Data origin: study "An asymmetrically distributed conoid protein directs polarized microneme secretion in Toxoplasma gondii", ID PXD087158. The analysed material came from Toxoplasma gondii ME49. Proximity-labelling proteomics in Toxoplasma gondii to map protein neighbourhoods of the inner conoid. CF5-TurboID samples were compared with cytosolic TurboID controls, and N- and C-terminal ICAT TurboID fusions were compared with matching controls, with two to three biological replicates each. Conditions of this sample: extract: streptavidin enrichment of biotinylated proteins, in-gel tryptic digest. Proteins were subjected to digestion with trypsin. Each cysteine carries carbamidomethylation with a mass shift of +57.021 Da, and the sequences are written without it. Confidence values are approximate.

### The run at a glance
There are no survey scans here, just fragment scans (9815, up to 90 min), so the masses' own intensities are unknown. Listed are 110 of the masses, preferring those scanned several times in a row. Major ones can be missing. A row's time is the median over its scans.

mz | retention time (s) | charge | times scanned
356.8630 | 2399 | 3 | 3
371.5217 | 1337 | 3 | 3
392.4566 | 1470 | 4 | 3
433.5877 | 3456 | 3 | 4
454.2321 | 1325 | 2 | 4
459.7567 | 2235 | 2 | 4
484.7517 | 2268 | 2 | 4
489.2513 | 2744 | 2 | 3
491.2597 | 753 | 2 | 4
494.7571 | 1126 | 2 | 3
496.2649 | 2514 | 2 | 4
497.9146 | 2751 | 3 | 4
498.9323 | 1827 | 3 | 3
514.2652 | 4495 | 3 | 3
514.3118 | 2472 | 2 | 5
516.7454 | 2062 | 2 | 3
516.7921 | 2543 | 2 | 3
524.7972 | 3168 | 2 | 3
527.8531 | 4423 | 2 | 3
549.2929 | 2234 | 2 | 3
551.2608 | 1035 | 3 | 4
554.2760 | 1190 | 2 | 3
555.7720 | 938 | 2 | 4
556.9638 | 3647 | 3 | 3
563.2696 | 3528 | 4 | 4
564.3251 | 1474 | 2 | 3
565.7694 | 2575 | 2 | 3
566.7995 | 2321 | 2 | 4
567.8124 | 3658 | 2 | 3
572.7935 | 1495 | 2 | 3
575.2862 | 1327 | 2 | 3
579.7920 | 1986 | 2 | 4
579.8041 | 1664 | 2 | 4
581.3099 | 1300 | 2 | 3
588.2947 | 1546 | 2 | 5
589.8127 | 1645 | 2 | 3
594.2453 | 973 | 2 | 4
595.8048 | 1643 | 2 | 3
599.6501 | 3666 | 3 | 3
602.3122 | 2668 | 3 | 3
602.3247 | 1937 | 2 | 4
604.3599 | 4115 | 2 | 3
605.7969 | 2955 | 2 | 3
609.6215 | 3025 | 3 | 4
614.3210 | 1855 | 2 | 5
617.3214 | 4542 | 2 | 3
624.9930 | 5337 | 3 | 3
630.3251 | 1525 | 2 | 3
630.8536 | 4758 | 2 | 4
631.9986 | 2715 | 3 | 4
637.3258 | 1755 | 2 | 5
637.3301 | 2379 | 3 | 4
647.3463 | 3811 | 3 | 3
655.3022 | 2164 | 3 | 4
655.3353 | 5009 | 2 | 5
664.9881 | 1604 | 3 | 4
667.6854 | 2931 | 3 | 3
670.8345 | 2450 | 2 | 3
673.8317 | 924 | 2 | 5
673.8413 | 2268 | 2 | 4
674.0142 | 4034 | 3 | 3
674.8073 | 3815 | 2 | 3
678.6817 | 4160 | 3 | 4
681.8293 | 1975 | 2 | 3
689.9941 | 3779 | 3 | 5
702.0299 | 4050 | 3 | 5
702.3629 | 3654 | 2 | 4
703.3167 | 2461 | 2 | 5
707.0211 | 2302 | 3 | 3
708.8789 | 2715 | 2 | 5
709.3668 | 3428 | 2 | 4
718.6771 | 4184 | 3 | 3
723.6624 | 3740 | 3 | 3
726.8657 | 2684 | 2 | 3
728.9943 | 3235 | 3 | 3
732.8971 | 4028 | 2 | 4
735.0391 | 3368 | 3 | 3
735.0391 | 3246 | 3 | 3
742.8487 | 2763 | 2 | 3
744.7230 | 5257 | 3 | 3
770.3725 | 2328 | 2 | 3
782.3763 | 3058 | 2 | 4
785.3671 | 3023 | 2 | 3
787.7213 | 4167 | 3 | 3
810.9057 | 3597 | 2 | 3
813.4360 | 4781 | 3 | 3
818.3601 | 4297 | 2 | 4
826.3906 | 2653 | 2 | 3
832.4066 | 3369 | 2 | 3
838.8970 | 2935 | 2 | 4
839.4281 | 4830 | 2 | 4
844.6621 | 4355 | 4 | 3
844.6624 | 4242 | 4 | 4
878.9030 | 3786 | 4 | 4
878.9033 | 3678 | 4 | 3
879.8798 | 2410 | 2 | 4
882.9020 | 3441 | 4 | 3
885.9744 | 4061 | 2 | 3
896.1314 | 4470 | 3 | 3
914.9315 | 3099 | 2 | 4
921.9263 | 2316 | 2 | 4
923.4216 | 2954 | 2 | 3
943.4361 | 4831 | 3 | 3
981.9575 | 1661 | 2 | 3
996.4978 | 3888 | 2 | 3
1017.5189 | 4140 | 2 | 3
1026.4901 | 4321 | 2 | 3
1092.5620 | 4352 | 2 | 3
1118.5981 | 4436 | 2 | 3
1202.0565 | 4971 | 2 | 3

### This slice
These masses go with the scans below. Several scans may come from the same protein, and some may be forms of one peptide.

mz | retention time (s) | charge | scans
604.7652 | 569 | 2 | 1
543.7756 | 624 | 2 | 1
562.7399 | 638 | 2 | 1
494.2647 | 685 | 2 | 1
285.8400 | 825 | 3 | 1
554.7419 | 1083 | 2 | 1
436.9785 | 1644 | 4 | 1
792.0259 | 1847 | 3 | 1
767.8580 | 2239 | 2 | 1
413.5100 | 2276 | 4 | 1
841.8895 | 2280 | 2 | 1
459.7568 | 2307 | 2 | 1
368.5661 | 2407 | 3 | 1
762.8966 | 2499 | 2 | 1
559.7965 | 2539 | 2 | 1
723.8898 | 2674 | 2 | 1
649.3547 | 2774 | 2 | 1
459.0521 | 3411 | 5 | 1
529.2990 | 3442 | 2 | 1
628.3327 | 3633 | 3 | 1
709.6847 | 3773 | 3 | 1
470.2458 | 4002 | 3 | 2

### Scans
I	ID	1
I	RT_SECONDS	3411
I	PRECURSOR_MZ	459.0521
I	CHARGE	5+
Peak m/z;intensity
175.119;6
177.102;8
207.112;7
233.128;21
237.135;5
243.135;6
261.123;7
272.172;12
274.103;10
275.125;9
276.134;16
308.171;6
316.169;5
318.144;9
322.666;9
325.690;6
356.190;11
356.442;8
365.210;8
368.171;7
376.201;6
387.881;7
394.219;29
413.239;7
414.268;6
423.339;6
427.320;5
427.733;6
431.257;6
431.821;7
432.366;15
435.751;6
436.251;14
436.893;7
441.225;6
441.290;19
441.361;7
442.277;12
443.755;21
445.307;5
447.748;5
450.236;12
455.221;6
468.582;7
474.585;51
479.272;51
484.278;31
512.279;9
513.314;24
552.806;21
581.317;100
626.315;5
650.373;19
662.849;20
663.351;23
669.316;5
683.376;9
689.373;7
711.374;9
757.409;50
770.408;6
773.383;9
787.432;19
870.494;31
Identified fragments: y1 (175.119) | y2 (272.172) | y4 (442.277) | y5 (513.314) | y6 (650.373) | y6 2+ (325.690) | y7 (787.432) | y7 2+ (394.219) | y8 2+ (443.755) | y9 2+ (479.272) | y10 2+ (552.806) | y11 2+ (581.317) | y11 3+ (387.881) | y12 2+ (662.849) | y13 2+ (711.374) | y13 3+ (474.585) | y14 3+ (512.279) | b3 (274.103) | b6 2+ (322.666) | b7 (757.409) | b8 (870.494) | b8 2+ (435.751) | b9 2+ (484.278) | y7-NH3 (770.408) | b6-H2O (626.315) | internal-PY-CO (233.128) | internal-VH (237.135) | internal-EL (243.135) | internal-PY (261.123) | internal-HH (275.125) | internal-GFA (276.134) | internal-AVH (308.171) | internal-PYG (318.144) | y12 2+ isotope (663.351)
ID: TGDLKELLPYGFAVHHAGLPR - 99%
Source protein: Activating signal cointegrator 1 complex subunit 3 family 1 ASCC3L1, putative (TGME49_223390, S8G5E6)

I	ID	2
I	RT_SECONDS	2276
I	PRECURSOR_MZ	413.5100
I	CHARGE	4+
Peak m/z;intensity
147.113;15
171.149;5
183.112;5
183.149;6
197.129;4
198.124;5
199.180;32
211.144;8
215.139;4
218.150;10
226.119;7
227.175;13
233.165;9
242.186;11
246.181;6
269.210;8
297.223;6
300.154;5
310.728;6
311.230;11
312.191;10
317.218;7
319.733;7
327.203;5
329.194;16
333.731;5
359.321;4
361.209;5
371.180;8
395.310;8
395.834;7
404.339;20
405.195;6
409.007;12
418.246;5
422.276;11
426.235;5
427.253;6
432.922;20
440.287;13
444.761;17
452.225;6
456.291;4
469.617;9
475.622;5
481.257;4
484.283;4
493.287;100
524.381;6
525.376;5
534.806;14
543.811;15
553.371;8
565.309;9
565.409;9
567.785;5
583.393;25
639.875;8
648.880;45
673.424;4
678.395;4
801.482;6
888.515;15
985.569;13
Identified fragments: y1 (147.113) | y2 (218.150) | y3 (317.218) | y6 (673.424) | y7 (801.482) | y8 (888.515) | y8 2+ (444.761) | y9 (985.569) | y9 2+ (493.287) | y9 3+ (329.194) | y10 2+ (543.811) | y12 2+ (648.880) | y12 3+ (432.922) | y13 3+ (475.622) | b2 (227.175) | b5 (565.409) | b6 2+ (333.731) | y9-H2O 2+ (484.283) | y10-H2O 2+ (534.806) | y12-H2O 2+ (639.875) | a2 (199.180) | parent-H2O 4+ (409.007) | internal-PL-CO (183.149) | internal-LT-H2O (197.129) | internal-PL (211.144) | internal-LT (215.139) | internal-LK (242.186) | internal-PLT (312.191) | internal-PSQL (426.235) | internal-KPLT (440.287)
ID: LLKPLTPSQLKDVAK - 99%
Source protein: Activating signal cointegrator 1 complex subunit 3 family 1 ASCC3L1, putative (TGME49_223390, S8G5E6)

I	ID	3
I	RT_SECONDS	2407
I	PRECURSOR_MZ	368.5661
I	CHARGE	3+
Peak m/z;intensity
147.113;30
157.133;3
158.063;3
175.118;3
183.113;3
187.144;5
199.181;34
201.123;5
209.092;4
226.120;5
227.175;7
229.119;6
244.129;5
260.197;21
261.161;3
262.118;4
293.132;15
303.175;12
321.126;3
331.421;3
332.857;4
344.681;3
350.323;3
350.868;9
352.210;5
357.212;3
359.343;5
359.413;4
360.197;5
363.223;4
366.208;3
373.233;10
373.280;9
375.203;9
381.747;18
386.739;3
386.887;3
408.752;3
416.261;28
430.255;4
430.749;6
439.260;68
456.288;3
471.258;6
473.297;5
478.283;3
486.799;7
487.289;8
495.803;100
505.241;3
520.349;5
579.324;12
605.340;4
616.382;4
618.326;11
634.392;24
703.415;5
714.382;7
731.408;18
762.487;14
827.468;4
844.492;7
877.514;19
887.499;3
Identified fragments: y1 (147.113) | y2 (260.197) | y3 (373.280) | y3 2+ (187.144) | y4 (520.349) | y5 (634.392) | y6 (762.487) | y6 2+ (381.747) | y7 (877.514) | y7 2+ (439.260) | y8 2+ (495.803) | b2 (227.175) | b6 (731.408) | b6 2+ (366.208) | b7 (844.492) | y6-NH3 2+ (373.233) | y7-H2O 2+ (430.255) | y7-NH3 2+ (430.749) | y8-H2O 2+ (486.799) | y8-NH3 2+ (487.289) | b6-NH3 (714.382) | b7-NH3 (827.468) | a2 (199.181) | a6 (703.415) | internal-LD-CO (201.123) | internal-LD (229.119) | internal-DK (244.129) | internal-FL (261.161) | internal-NF (262.118) | internal-LDK (357.212) | internal-NFL (375.203) | internal-LDKN (471.258) | internal-DKNF (505.241)
ID: ILDKNFLIK - 99%
Source protein: Activating signal cointegrator 1 complex subunit 3 family 1 ASCC3L1, putative (TGME49_223390, S8G5E6)

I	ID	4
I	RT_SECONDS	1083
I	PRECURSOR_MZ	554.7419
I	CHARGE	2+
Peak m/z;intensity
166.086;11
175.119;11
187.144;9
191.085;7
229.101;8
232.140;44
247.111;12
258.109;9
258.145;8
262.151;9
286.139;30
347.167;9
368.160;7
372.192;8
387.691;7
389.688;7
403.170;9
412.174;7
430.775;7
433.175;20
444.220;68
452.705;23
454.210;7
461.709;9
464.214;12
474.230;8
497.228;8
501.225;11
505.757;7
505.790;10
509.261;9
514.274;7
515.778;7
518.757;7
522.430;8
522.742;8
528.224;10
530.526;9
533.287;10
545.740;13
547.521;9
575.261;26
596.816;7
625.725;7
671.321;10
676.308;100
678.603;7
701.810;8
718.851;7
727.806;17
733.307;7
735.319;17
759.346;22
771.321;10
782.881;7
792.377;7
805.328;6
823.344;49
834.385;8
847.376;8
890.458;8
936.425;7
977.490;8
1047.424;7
Identified fragments: y1 (175.119) | y2 (232.140) | y3 (347.167) | y4 (444.220) | y5 (575.261) | y6 (676.308) | y7 (823.344) | y7 2+ (412.174) | y8 2+ (461.709) | b3 (286.139) | b4 (433.175) | y7-CH4SO (759.346) | y7-H2O (805.328) | y7-H2O 2+ (403.170) | y8-H2O 2+ (452.705) | a3 (258.145) | parent-CH4SO 2+ (522.742) | parent-H2O 2+ (545.740) | internal-MP (229.101) | internal-VM(ox) (247.111)
ID: ADVM(ox)TMPDGR - 99%
Source protein: RNA recognition motif-containing protein (TGME49_262620, A0A125YHM2)

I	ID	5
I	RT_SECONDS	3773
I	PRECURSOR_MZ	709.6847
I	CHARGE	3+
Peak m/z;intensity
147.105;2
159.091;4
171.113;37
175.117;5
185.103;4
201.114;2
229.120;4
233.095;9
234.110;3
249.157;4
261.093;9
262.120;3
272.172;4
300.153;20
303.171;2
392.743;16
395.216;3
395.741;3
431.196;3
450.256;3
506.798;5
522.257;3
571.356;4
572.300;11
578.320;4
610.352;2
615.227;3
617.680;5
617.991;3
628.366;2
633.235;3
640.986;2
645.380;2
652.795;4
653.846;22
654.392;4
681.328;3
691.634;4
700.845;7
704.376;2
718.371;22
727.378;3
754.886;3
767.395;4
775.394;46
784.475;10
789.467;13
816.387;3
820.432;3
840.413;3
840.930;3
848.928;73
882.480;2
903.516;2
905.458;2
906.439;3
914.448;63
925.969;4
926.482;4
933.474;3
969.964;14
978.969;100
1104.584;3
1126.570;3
Identified fragments: y1 (175.117) | y5 (571.356) | y7 (784.475) | y7 2+ (392.743) | y8 2+ (450.256) | y9 2+ (506.798) | y11 2+ (653.846) | y12 2+ (718.371) | y13 2+ (775.394) | y14 2+ (848.928) | y15 2+ (914.448) | y16 2+ (978.969) | b2 (171.113) | b3 (300.153) | b4 (431.196) | y8-NH3 (882.480) | y14-NH3 2+ (840.413) | y16-H2O 2+ (969.964) | internal-VE (229.120) | internal-EM-CO (233.095) | internal-EM (261.093) | internal-FN (262.120)
ID: AVEMFNEYMLDGRPISVR - 99%
Source protein: RNA recognition motif-containing protein (TGME49_262620, A0A125YHM2)

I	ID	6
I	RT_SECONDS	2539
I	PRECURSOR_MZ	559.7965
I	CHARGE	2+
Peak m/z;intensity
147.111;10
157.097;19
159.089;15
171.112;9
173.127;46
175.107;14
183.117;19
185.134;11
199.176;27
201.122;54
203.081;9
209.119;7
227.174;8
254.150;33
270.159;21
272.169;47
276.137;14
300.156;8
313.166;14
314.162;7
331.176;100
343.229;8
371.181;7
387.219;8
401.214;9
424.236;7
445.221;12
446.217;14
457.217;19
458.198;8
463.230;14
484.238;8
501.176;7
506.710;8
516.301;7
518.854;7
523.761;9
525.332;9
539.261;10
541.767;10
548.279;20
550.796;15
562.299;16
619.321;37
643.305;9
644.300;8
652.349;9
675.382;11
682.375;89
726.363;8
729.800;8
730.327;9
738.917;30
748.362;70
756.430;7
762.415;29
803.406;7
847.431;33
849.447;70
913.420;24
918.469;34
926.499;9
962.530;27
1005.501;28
Identified fragments: y2 (272.169) | y3 (401.214) | y4 (548.279) | y5 (619.321) | y6 (748.362) | y8 (918.469) | y9 (1005.501) | b2 (201.122) | b8 (847.431) | b3-H2O (254.150) | a2 (173.127) | parent-H2O 2+ (550.796) | internal-AVE (300.156)
ID: LSAVEAFEPR - 99%
Source protein: Phosphoglycerate mutase family protein (TGRH88_071530, A0A7J6K1P4)

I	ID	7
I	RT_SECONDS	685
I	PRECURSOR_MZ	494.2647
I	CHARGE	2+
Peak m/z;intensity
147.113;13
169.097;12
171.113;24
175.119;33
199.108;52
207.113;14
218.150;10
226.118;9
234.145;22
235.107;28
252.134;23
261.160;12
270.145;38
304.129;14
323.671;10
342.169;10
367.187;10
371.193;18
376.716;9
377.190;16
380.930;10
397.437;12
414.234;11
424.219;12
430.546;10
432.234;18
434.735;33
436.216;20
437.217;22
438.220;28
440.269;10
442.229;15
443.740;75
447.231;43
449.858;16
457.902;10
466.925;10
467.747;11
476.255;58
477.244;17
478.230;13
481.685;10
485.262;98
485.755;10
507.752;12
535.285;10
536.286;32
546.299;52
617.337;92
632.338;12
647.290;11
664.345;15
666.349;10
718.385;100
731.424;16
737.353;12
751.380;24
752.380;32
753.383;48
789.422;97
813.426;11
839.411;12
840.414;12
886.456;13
Identified fragments: y1 (175.119) | y4 (447.231) | y5 (546.299) | y6 (617.337) | y7 (718.385) | y8 (789.422) | y9 2+ (443.740) | b2 (199.108) | b3 (270.145) | b4 (371.193) | b5 (442.229) | y9-H2O 2+ (434.735) | b3-H2O (252.134) | b5-H2O (424.219) | a2 (171.113) | a5 (414.234) | parent-H2O 2+ (485.262) | parent-NH3 2+ (485.755) | internal-PA (169.097)
ID: TPATAVANSR - 99%
Source protein: Phosphoglycerate mutase family protein (TGRH88_071530, A0A7J6K1P4)

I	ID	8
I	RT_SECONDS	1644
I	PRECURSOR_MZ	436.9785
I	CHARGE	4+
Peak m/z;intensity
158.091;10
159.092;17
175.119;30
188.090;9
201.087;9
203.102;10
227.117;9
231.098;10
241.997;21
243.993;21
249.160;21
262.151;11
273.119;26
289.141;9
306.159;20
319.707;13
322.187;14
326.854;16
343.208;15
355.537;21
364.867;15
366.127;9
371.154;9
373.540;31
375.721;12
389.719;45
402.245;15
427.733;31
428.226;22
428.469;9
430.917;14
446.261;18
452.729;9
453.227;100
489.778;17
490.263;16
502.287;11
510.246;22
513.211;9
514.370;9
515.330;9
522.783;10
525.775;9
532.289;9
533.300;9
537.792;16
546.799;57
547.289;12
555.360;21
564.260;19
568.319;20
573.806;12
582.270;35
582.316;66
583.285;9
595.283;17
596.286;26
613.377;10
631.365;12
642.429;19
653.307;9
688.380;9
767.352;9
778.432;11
Identified fragments: y1 (175.119) | y2 (306.159) | y3 (453.227) | y3 2+ (227.117) | y4 (582.270) | y5 (653.307) | y6 (767.352) | b7 (778.432) | b7 2+ (389.719) | b8 2+ (446.261) | b9 2+ (489.778) | b9 3+ (326.854) | b10 2+ (546.799) | b10 3+ (364.867) | b11 2+ (582.316) | y1-NH3 (158.091) | y4-H2O (564.260) | b10-H2O 2+ (537.792) | b11-NH3 2+ (573.806) | internal-AE (201.087) | internal-SNA (273.119) | internal-LAH (322.187)
ID: RKGDLAHLSNAEFMR - 99%
Source protein: Phosphoglycerate mutase family protein (TGRH88_071530, A0A7J6K1P4)

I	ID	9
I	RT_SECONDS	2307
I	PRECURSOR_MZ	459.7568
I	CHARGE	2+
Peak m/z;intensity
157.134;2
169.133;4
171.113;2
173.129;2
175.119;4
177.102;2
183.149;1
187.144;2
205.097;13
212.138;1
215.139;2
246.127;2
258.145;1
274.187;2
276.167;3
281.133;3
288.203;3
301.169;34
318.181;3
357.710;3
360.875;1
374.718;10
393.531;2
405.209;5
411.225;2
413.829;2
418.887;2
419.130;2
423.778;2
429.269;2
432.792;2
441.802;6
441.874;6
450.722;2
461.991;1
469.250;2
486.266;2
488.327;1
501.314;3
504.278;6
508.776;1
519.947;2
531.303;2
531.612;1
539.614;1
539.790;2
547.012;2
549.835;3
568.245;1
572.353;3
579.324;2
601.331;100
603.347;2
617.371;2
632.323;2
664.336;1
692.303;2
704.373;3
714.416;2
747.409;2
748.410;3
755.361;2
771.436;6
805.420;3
Identified fragments: y1 (175.119) | y2 (276.167) | y3 (405.209) | y4 (504.278) | y5 (601.331) | y5 2+ (301.169) | y6 (714.416) | y6 2+ (357.710) | y7 (771.436) | b2 (205.097) | b3 (318.181) | y4-H2O (486.266) | a2 (177.102) | internal-GI (171.113)
ID: FGIPVETR - 99%
Source protein: Phosphoglycerate mutase family protein (TGRH88_071530, A0A7J6K1P4)

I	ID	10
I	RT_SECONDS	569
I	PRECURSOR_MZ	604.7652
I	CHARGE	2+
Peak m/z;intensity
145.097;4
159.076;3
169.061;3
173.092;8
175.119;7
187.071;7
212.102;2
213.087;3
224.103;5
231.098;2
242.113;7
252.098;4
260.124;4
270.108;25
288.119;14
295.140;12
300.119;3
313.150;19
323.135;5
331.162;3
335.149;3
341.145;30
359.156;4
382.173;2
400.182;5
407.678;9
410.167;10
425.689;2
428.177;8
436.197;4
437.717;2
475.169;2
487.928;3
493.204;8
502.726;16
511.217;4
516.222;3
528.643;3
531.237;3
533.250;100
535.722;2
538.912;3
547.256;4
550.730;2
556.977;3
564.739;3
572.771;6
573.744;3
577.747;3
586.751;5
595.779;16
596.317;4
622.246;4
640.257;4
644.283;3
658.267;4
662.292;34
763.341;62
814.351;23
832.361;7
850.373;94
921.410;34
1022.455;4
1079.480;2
Identified fragments: y1 (175.119) | y2 (335.149) | y3 (436.197) | y4 (533.250) | y5 (662.292) | y6 (763.341) | y6 2+ (382.173) | y7 (850.373) | y7 2+ (425.689) | y8 (921.410) | y9 (1022.455) | y10 (1079.480) | b2 (187.071) | b3 (288.119) | b4 (359.156) | y4-NH3 (516.222) | y5-H2O (644.283) | y5-NH3 2+ (323.135) | y7-H2O (832.361) | y9-H2O 2+ (502.726) | y10-H2O 2+ (531.237) | b2-H2O (169.061) | b3-H2O (270.108) | b4-H2O (341.145) | b5-H2O (428.177) | b7-H2O (658.267) | a2 (159.076) | a3 (260.124) | a4 (331.162) | internal-TA-CO (145.097) | internal-TA (173.092) | internal-TE-H2O (213.087) | internal-TE (231.098)
ID: EGTASTEPTCR - 99%
Source protein: RNA recognition motif-containing protein (TGME49_262620, A0A125YHM2)

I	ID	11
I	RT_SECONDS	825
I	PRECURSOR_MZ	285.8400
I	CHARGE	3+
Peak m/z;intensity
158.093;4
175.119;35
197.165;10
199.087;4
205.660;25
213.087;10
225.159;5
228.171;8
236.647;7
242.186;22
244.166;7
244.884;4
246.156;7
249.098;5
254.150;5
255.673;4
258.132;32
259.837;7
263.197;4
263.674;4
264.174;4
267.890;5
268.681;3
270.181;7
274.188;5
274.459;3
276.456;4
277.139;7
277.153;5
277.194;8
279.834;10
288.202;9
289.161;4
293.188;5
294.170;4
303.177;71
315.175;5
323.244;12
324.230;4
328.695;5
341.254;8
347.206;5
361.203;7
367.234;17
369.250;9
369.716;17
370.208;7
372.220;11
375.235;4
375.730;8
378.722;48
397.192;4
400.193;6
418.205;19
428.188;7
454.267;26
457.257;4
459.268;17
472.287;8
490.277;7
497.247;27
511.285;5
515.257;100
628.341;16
Identified fragments: y1 (175.119) | y2 (246.156) | y3 (303.177) | y4 (418.205) | y5 (515.257) | y5 2+ (258.132) | y6 (628.341) | y7 2+ (378.722) | b2 (228.171) | b3 (341.254) | y1-NH3 (158.093) | y4-H2O (400.193) | y5-H2O (497.247) | y7-H2O 2+ (369.716) | y7-NH3 2+ (370.208) | b3-H2O (323.244) | b3-NH3 (324.230) | parent-H2O 3+ (279.834) | internal-PD (213.087) | internal-KL (242.186) | internal-KLPD (454.267)
ID: VKLPDGAR - 99%
Source protein: Activating signal cointegrator 1 complex subunit 3 family 1 ASCC3L1, putative (TGME49_223390, S8G5E6)

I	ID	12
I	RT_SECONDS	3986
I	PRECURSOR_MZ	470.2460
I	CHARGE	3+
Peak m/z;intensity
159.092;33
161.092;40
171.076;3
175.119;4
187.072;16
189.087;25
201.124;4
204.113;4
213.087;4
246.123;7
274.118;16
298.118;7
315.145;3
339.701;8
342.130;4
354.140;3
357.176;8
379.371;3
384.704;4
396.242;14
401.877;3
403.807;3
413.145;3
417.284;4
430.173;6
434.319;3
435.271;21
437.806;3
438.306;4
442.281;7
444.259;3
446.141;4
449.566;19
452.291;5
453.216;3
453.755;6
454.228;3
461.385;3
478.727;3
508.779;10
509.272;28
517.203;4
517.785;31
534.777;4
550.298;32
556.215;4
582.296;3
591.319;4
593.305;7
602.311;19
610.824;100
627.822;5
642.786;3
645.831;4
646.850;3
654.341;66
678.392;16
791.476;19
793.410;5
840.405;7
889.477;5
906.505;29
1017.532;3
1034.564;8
Identified fragments: y1 (175.119) | y3 (435.271) | y4 (550.298) | y5 (678.392) | y5 2+ (339.701) | y6 (791.476) | y6 2+ (396.242) | y7 (906.505) | y7 2+ (453.755) | y8 (1034.564) | y8 2+ (517.785) | y9 2+ (610.824) | y10 2+ (654.341) | b2 (189.087) | y7-NH3 (889.477) | y8-NH3 (1017.532) | y8-H2O 2+ (508.779) | y8-NH3 2+ (509.272) | y9-NH3 2+ (602.311) | y10-NH3 2+ (645.831) | b2-H2O (171.076) | b8-H2O 2+ (478.727) | a2 (161.092) | internal-SW-CO (246.123) | internal-SW (274.118) | internal-WQ (315.145) | internal-QDL (357.176) | internal-WQD (430.173) | internal-SWQD (517.203) | imm(W) (159.092)
ID: TSWQDLKDLFR - 99%
Source protein: RNA recognition motif-containing protein (TGME49_262620, A0A125YHM2)

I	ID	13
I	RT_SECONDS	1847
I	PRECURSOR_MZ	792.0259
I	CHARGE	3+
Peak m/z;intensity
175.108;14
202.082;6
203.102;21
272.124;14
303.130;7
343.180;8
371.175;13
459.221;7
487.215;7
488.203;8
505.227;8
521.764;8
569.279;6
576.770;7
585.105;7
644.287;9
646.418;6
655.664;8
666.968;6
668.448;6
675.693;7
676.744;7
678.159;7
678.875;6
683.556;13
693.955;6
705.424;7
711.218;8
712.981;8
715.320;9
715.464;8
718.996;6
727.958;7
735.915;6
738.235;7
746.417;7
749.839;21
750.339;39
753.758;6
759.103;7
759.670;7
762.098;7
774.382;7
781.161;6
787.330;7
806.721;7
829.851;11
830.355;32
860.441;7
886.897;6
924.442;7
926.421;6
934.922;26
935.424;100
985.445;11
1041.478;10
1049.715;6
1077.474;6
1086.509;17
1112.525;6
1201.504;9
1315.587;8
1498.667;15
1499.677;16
Identified fragments: y4 (569.279) | y9 (1041.478) | y10 (1201.504) | y13 (1498.667) | y13 2+ (749.839) | y14 2+ (829.851) | y16 2+ (934.922) | y17 2+ (985.445) | b2 (203.102) | b5 (505.227) | y16-NH3 2+ (926.421) | y19-NH3 2+ (1077.474) | b3-H2O (272.124) | b5-H2O (487.215) | b5-NH3 (488.203) | a2 (175.108) | internal-TSN (303.130) | internal-PLC (371.175) | y13 2+ isotope (750.339) | y14 2+ isotope (830.355) | y16 2+ isotope (935.424) | y13 isotope (1499.677)
ID: TTSNTPLCPSLCSDAAQEHQR isolated at M+1 - 90%
Source protein: Phosphoglycerate mutase family protein (TGRH88_071530, A0A7J6K1P4)

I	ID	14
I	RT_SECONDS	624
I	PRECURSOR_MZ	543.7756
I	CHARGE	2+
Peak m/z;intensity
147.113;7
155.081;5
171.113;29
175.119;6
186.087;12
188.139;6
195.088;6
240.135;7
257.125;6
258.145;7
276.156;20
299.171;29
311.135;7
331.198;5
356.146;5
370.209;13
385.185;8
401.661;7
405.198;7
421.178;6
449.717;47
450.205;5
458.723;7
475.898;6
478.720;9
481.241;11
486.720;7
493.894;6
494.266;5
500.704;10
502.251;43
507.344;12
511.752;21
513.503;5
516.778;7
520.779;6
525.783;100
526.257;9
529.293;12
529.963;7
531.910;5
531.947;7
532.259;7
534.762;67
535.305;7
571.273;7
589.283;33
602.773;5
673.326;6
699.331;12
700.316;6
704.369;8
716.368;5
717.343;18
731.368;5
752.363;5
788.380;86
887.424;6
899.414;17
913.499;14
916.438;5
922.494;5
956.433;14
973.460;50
Identified fragments: y1 (147.113) | y2 (276.156) | y3 (405.198) | y4 (502.251) | y5 (589.283) | y6 (717.343) | y7 (788.380) | y8 (916.438) | y8 2+ (458.723) | y9 (973.460) | b2 (171.113) | b3 (299.171) | b4 (370.209) | y2-H2O (258.145) | y5-H2O (571.273) | y6-H2O (699.331) | y6-NH3 (700.316) | y8-NH3 (899.414) | y8-H2O 2+ (449.717) | y8-NH3 2+ (450.205) | y9-NH3 (956.433) | y9-NH3 2+ (478.720) | b5-NH3 (481.241) | internal-GQ (186.087) | internal-GQA (257.125) | internal-PEE (356.146) | internal-GQAQ (385.185)
ID: LGQAQSPEEK - 99%
Source protein: Activating signal cointegrator 1 complex subunit 3 family 1 ASCC3L1, putative (TGME49_223390, S8G5E6)

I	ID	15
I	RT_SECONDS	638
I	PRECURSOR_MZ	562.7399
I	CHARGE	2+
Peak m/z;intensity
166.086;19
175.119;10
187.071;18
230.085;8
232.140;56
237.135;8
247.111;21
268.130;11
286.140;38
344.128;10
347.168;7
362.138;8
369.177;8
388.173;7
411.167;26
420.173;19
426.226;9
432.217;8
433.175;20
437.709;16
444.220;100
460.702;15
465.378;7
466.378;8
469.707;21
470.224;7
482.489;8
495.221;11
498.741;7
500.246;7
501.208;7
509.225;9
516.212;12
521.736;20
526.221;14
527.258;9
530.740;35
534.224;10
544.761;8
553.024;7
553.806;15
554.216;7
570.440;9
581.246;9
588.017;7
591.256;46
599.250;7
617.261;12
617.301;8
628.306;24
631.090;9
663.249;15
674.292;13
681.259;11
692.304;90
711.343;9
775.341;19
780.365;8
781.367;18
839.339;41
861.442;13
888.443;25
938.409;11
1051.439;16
Relative to scan 4, this peptide measures about 16.00 Da heavier. Shared peaks include scan 4's b3, b4, y1, y2, y3 and y4. Shifted by that mass, divided by the ion's charge: that scan's y5 to 591.256, y6 to 692.304, y7 to 839.339, y7 2+ to 420.173, y8 2+ to 469.707.
Identified fragments: y1 (175.119) | y2 (232.140) | y3 (347.168) | y4 (444.220) | y5 (591.256) | y6 (692.304) | y7 (839.339) | y7 2+ (420.173) | y8 (938.409) | y8 2+ (469.707) | b2 (187.071) | b3 (286.140) | b4 (433.175) | b5 (534.224) | b6 (681.259) | y5-CH4SO (527.258) | y6-CH4SO (628.306) | y6-H2O (674.292) | y7-CH4SO (775.341) | y7-CH4SO 2+ (388.173) | y7-H2O 2+ (411.167) | y8-CH4SO 2+ (437.709) | y8-H2O 2+ (460.702) | b3-H2O (268.130) | b4-CH4SO (369.177) | b5-CH4SO (470.224) | b5-H2O (516.212) | b6-CH4SO (617.261) | b6-H2O (663.249) | parent-CH4SO 2+ (530.740) | internal-VM(ox) (247.111) | internal-DVM(ox) (362.138)
ID: ADVM(ox)TM(ox)PDGR - 99%
Source protein: RNA recognition motif-containing protein (TGME49_262620, A0A125YHM2)

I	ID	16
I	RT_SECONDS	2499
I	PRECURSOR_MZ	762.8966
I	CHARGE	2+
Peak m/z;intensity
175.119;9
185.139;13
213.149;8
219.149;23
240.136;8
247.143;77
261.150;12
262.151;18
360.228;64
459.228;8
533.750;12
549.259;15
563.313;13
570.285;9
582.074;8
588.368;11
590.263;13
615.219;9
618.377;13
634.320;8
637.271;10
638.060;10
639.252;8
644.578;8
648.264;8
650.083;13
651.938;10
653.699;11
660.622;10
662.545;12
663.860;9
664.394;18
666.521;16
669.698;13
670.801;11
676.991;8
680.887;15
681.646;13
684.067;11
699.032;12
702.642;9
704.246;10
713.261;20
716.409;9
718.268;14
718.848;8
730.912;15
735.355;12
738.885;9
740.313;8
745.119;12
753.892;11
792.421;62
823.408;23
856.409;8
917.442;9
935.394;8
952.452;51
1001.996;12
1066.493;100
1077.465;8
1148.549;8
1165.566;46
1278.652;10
Identified fragments: y1 (175.119) | y2 (262.151) | y5 (563.313) | y8 (792.421) | y9 (952.452) | y10 (1066.493) | y10 2+ (533.750) | y11 (1165.566) | y12 (1278.652) | b2 (247.143) | b3 (360.228) | a2 (219.149) | parent-H2O 2+ (753.892)
ID: VFLVNCGATTTVSR - 99%
Source protein: Phosphoglycerate mutase family protein (TGRH88_071530, A0A7J6K1P4)

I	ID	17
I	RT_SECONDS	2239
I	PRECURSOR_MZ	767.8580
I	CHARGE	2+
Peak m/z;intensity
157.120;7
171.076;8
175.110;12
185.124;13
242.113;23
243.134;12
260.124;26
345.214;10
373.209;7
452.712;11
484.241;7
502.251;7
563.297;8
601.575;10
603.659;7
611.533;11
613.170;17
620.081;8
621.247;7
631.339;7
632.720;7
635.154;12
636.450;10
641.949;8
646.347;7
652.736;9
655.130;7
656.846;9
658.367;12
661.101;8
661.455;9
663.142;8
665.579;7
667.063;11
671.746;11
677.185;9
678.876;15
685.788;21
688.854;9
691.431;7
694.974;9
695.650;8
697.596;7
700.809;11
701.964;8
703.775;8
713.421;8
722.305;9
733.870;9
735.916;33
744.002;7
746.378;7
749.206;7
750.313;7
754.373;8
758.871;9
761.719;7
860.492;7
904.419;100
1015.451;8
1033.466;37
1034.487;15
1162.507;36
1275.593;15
Identified fragments: y5 (563.297) | y8 (904.419) | y8 2+ (452.712) | y9 (1033.466) | y10 (1162.507) | y11 (1275.593) | b3 (260.124) | b4 (373.209) | b5 (502.251) | y9-H2O (1015.451) | b2-H2O (171.076) | b3-H2O (242.113) | b5-H2O (484.241) | a4 (345.214)
ID: STALEEPEDSMAVR - 90%
Source protein: Phosphoglycerate mutase family protein (TGRH88_071530, A0A7J6K1P4)

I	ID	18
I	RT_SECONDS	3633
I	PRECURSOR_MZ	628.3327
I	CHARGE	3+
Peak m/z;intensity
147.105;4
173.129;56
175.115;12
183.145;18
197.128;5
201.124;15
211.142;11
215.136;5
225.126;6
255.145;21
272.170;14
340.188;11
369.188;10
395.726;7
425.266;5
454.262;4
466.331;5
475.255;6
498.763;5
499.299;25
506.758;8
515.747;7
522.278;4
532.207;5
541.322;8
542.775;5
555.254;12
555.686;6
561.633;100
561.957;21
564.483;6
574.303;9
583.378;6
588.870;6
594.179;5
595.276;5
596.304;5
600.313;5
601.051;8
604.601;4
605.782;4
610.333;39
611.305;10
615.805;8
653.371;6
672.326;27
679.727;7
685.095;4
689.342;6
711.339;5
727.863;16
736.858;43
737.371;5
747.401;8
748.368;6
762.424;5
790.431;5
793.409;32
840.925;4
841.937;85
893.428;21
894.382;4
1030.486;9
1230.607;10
Identified fragments: y4 (574.303) | y5 (689.342) | y7 (893.428) | y8 (1030.486) | y8 2+ (515.747) | y10 (1230.607) | y10 2+ (615.805) | y13 2+ (793.409) | y14 2+ (841.937) | b2 (201.124) | y12-H2O 2+ (727.863) | a2 (173.129) | internal-PLE (340.188)
ID: TVPLEISLHGFDVYHR - 99%
Source protein: Activating signal cointegrator 1 complex subunit 3 family 1 ASCC3L1, putative (TGME49_223390, S8G5E6)

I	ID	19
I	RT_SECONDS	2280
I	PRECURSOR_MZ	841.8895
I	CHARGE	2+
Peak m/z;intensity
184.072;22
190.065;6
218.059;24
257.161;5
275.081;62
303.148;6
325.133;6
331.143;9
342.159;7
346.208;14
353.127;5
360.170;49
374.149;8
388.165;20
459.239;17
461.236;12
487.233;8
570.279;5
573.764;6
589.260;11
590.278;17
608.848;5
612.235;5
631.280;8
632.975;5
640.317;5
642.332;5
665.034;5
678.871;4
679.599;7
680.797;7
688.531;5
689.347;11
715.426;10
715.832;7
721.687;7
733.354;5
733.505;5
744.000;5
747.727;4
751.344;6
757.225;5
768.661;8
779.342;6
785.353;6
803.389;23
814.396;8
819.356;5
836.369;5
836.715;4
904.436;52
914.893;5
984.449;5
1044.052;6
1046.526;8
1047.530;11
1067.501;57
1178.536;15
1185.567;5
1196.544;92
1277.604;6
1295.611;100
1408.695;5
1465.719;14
Identified fragments: y3 (346.208) | y4 (461.236) | y5 (590.278) | y6 (689.347) | y7 (803.389) | y8 (904.436) | y9 (1067.501) | y10 (1196.544) | y11 (1295.611) | y12 (1408.695) | y13 (1465.719) | b2 (218.059) | b3 (275.081) | b4 (388.165) | b5 (487.233) | b7 (779.342) | y2-H2O (257.161) | y10-H2O (1178.536) | y11-H2O (1277.604) | a2 (190.065) | a4 (360.170) | a5 (459.239) | a7 (751.344) | internal-CGI (331.143)
ID: GCGIVEYTNVEDAQK - 99%
Source protein: RNA recognition motif-containing protein (TGME49_262620, A0A125YHM2)

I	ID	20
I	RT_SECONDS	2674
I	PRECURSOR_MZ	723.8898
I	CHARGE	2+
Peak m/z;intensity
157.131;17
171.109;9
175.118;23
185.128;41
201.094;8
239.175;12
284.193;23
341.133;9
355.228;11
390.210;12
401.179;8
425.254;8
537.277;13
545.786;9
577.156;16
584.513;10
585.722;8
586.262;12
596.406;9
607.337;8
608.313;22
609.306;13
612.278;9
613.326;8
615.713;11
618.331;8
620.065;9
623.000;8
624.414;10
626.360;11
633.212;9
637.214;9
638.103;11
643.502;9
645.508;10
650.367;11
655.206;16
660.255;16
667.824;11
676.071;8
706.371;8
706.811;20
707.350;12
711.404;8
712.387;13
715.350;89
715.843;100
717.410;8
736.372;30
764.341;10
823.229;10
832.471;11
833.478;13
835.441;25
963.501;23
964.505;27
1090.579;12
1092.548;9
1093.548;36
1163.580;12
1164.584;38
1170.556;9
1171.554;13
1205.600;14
Identified fragments: y1 (175.118) | y3 (390.210) | y4 (537.277) | y5 (608.313) | y6 (736.372) | y7 (835.441) | y8 (963.501) | y9 (1092.548) | y10 (1163.580) | b2 (185.128) | b3 (284.193) | b4 (355.228) | b7 (711.404) | a2 (157.131) | y8 isotope (964.505)
ID: ALVAEQVQAFSQR - 99%
Source protein: Activating signal cointegrator 1 complex subunit 3 family 1 ASCC3L1, putative (TGME49_223390, S8G5E6)

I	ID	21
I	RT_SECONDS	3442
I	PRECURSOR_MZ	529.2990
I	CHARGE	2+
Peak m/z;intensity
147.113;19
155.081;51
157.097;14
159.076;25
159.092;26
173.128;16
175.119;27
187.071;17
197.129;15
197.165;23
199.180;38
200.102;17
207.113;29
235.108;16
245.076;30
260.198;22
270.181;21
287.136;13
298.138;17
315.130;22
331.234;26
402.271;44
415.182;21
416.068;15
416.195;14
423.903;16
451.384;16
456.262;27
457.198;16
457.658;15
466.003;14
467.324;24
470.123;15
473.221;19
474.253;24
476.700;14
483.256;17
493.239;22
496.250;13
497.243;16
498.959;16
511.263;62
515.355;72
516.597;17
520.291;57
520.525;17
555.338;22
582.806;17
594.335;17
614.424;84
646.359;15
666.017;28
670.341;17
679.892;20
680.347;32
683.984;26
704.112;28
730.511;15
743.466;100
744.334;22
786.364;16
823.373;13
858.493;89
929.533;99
Identified fragments: y1 (147.113) | y2 (260.198) | y3 (331.234) | y4 (402.271) | y5 (515.355) | y6 (614.424) | y7 (743.466) | y8 (858.493) | y9 (929.533) | b3 (200.102) | b4 (315.130) | y9-H2O 2+ (456.262) | a4 (287.136) | parent-H2O 2+ (520.291) | internal-ADEV (415.182)
ID: GAADEVLAALK - 99%
Source protein: Activating signal cointegrator 1 complex subunit 3 family 1 ASCC3L1, putative (TGME49_223390, S8G5E6)

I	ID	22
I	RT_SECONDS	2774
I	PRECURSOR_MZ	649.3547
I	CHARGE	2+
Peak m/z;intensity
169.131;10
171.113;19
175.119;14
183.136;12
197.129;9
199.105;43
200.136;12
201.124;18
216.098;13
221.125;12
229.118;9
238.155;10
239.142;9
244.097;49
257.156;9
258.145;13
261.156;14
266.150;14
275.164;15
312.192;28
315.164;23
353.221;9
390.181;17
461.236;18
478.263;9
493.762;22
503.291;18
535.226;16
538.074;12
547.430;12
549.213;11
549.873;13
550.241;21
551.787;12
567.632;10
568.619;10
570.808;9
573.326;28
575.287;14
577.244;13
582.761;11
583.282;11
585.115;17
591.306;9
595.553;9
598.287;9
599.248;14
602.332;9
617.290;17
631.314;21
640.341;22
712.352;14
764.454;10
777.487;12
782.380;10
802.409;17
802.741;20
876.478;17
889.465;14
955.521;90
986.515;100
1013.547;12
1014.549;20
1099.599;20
Identified fragments: y4 (461.236) | y8 (889.465) | y9 (986.515) | y9 2+ (493.762) | y10 (1099.599) | b2 (199.105) | b3 (312.192) | y2-NH3 (258.145) | b5-H2O (478.263) | a2 (171.113)
ID: TPLPSDLIADQK - 90%
Source protein: Activating signal cointegrator 1 complex subunit 3 family 1 ASCC3L1, putative (TGME49_223390, S8G5E6)

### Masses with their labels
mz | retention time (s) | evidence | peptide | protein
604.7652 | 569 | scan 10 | EGTASTEPTCR | RNA recognition motif-containing protein (A0A125YHM2)
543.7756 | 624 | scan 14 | LGQAQSPEEK | Activating signal cointegrator 1 complex subunit 3 family 1 ASCC3L1, putative (S8G5E6)
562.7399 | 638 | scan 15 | ADVM(ox)TM(ox)PDGR | RNA recognition motif-containing protein (A0A125YHM2)
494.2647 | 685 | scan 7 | TPATAVANSR | Phosphoglycerate mutase family protein (A0A7J6K1P4)
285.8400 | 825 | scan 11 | VKLPDGAR | Activating signal cointegrator 1 complex subunit 3 family 1 ASCC3L1, putative (S8G5E6)
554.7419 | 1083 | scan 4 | ADVM(ox)TMPDGR | RNA recognition motif-containing protein (A0A125YHM2)
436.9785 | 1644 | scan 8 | RKGDLAHLSNAEFMR | Phosphoglycerate mutase family protein (A0A7J6K1P4)
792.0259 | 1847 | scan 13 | TTSNTPLCPSLCSDAAQEHQR isolated at M+1 | Phosphoglycerate mutase family protein (A0A7J6K1P4)
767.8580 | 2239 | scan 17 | STALEEPEDSMAVR | Phosphoglycerate mutase family protein (A0A7J6K1P4)
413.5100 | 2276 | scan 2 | LLKPLTPSQLKDVAK | Activating signal cointegrator 1 complex subunit 3 family 1 ASCC3L1, putative (S8G5E6)
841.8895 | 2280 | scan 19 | GCGIVEYTNVEDAQK | RNA recognition motif-containing protein (A0A125YHM2)
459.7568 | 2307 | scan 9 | FGIPVETR | Phosphoglycerate mutase family protein (A0A7J6K1P4)
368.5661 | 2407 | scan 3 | ILDKNFLIK | Activating signal cointegrator 1 complex subunit 3 family 1 ASCC3L1, putative (S8G5E6)
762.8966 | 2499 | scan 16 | VFLVNCGATTTVSR | Phosphoglycerate mutase family protein (A0A7J6K1P4)
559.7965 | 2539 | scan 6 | LSAVEAFEPR | Phosphoglycerate mutase family protein (A0A7J6K1P4)
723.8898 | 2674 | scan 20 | ALVAEQVQAFSQR | Activating signal cointegrator 1 complex subunit 3 family 1 ASCC3L1, putative (S8G5E6)
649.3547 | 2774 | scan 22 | TPLPSDLIADQK | Activating signal cointegrator 1 complex subunit 3 family 1 ASCC3L1, putative (S8G5E6)
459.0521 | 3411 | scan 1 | TGDLKELLPYGFAVHHAGLPR | Activating signal cointegrator 1 complex subunit 3 family 1 ASCC3L1, putative (S8G5E6)
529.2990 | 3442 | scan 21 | GAADEVLAALK | Activating signal cointegrator 1 complex subunit 3 family 1 ASCC3L1, putative (S8G5E6)
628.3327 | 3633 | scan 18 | TVPLEISLHGFDVYHR | Activating signal cointegrator 1 complex subunit 3 family 1 ASCC3L1, putative (S8G5E6)
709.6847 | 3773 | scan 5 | AVEMFNEYMLDGRPISVR | RNA recognition motif-containing protein (A0A125YHM2)
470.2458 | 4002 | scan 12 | TSWQDLKDLFR | RNA recognition motif-containing protein (A0A125YHM2)

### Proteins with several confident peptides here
- Scans 1, 2, 3, 11, 14, 18, 20, 21 and 22: 9 peptides of Activating signal cointegrator 1 complex subunit 3 family 1 ASCC3L1, putative (TGME49_223390, S8G5E6). These scans cover residues 133-143, 336-345, 479-486, 600-612, 825-845, 1017-1025, 1576-1591, 1967-1978 and 2070-2084 of its 2207 residues.
- Scans 4, 5, 10, 12, 15 and 19: 5 peptides of RNA recognition motif-containing protein (TGME49_262620, A0A125YHM2). These scans cover residues 13-23, 63-77, 226-236, 244-253 and 271-288 of its 293 residues.
- Scans 6, 7, 8, 9, 13, 16 and 17: 7 peptides of Phosphoglycerate mutase family protein (TGRH88_071530, A0A7J6K1P4). These scans cover residues 168-177, 224-244, 312-321, 504-517, 715-729, 1047-1054 and 2321-2334 of its 2859 residues.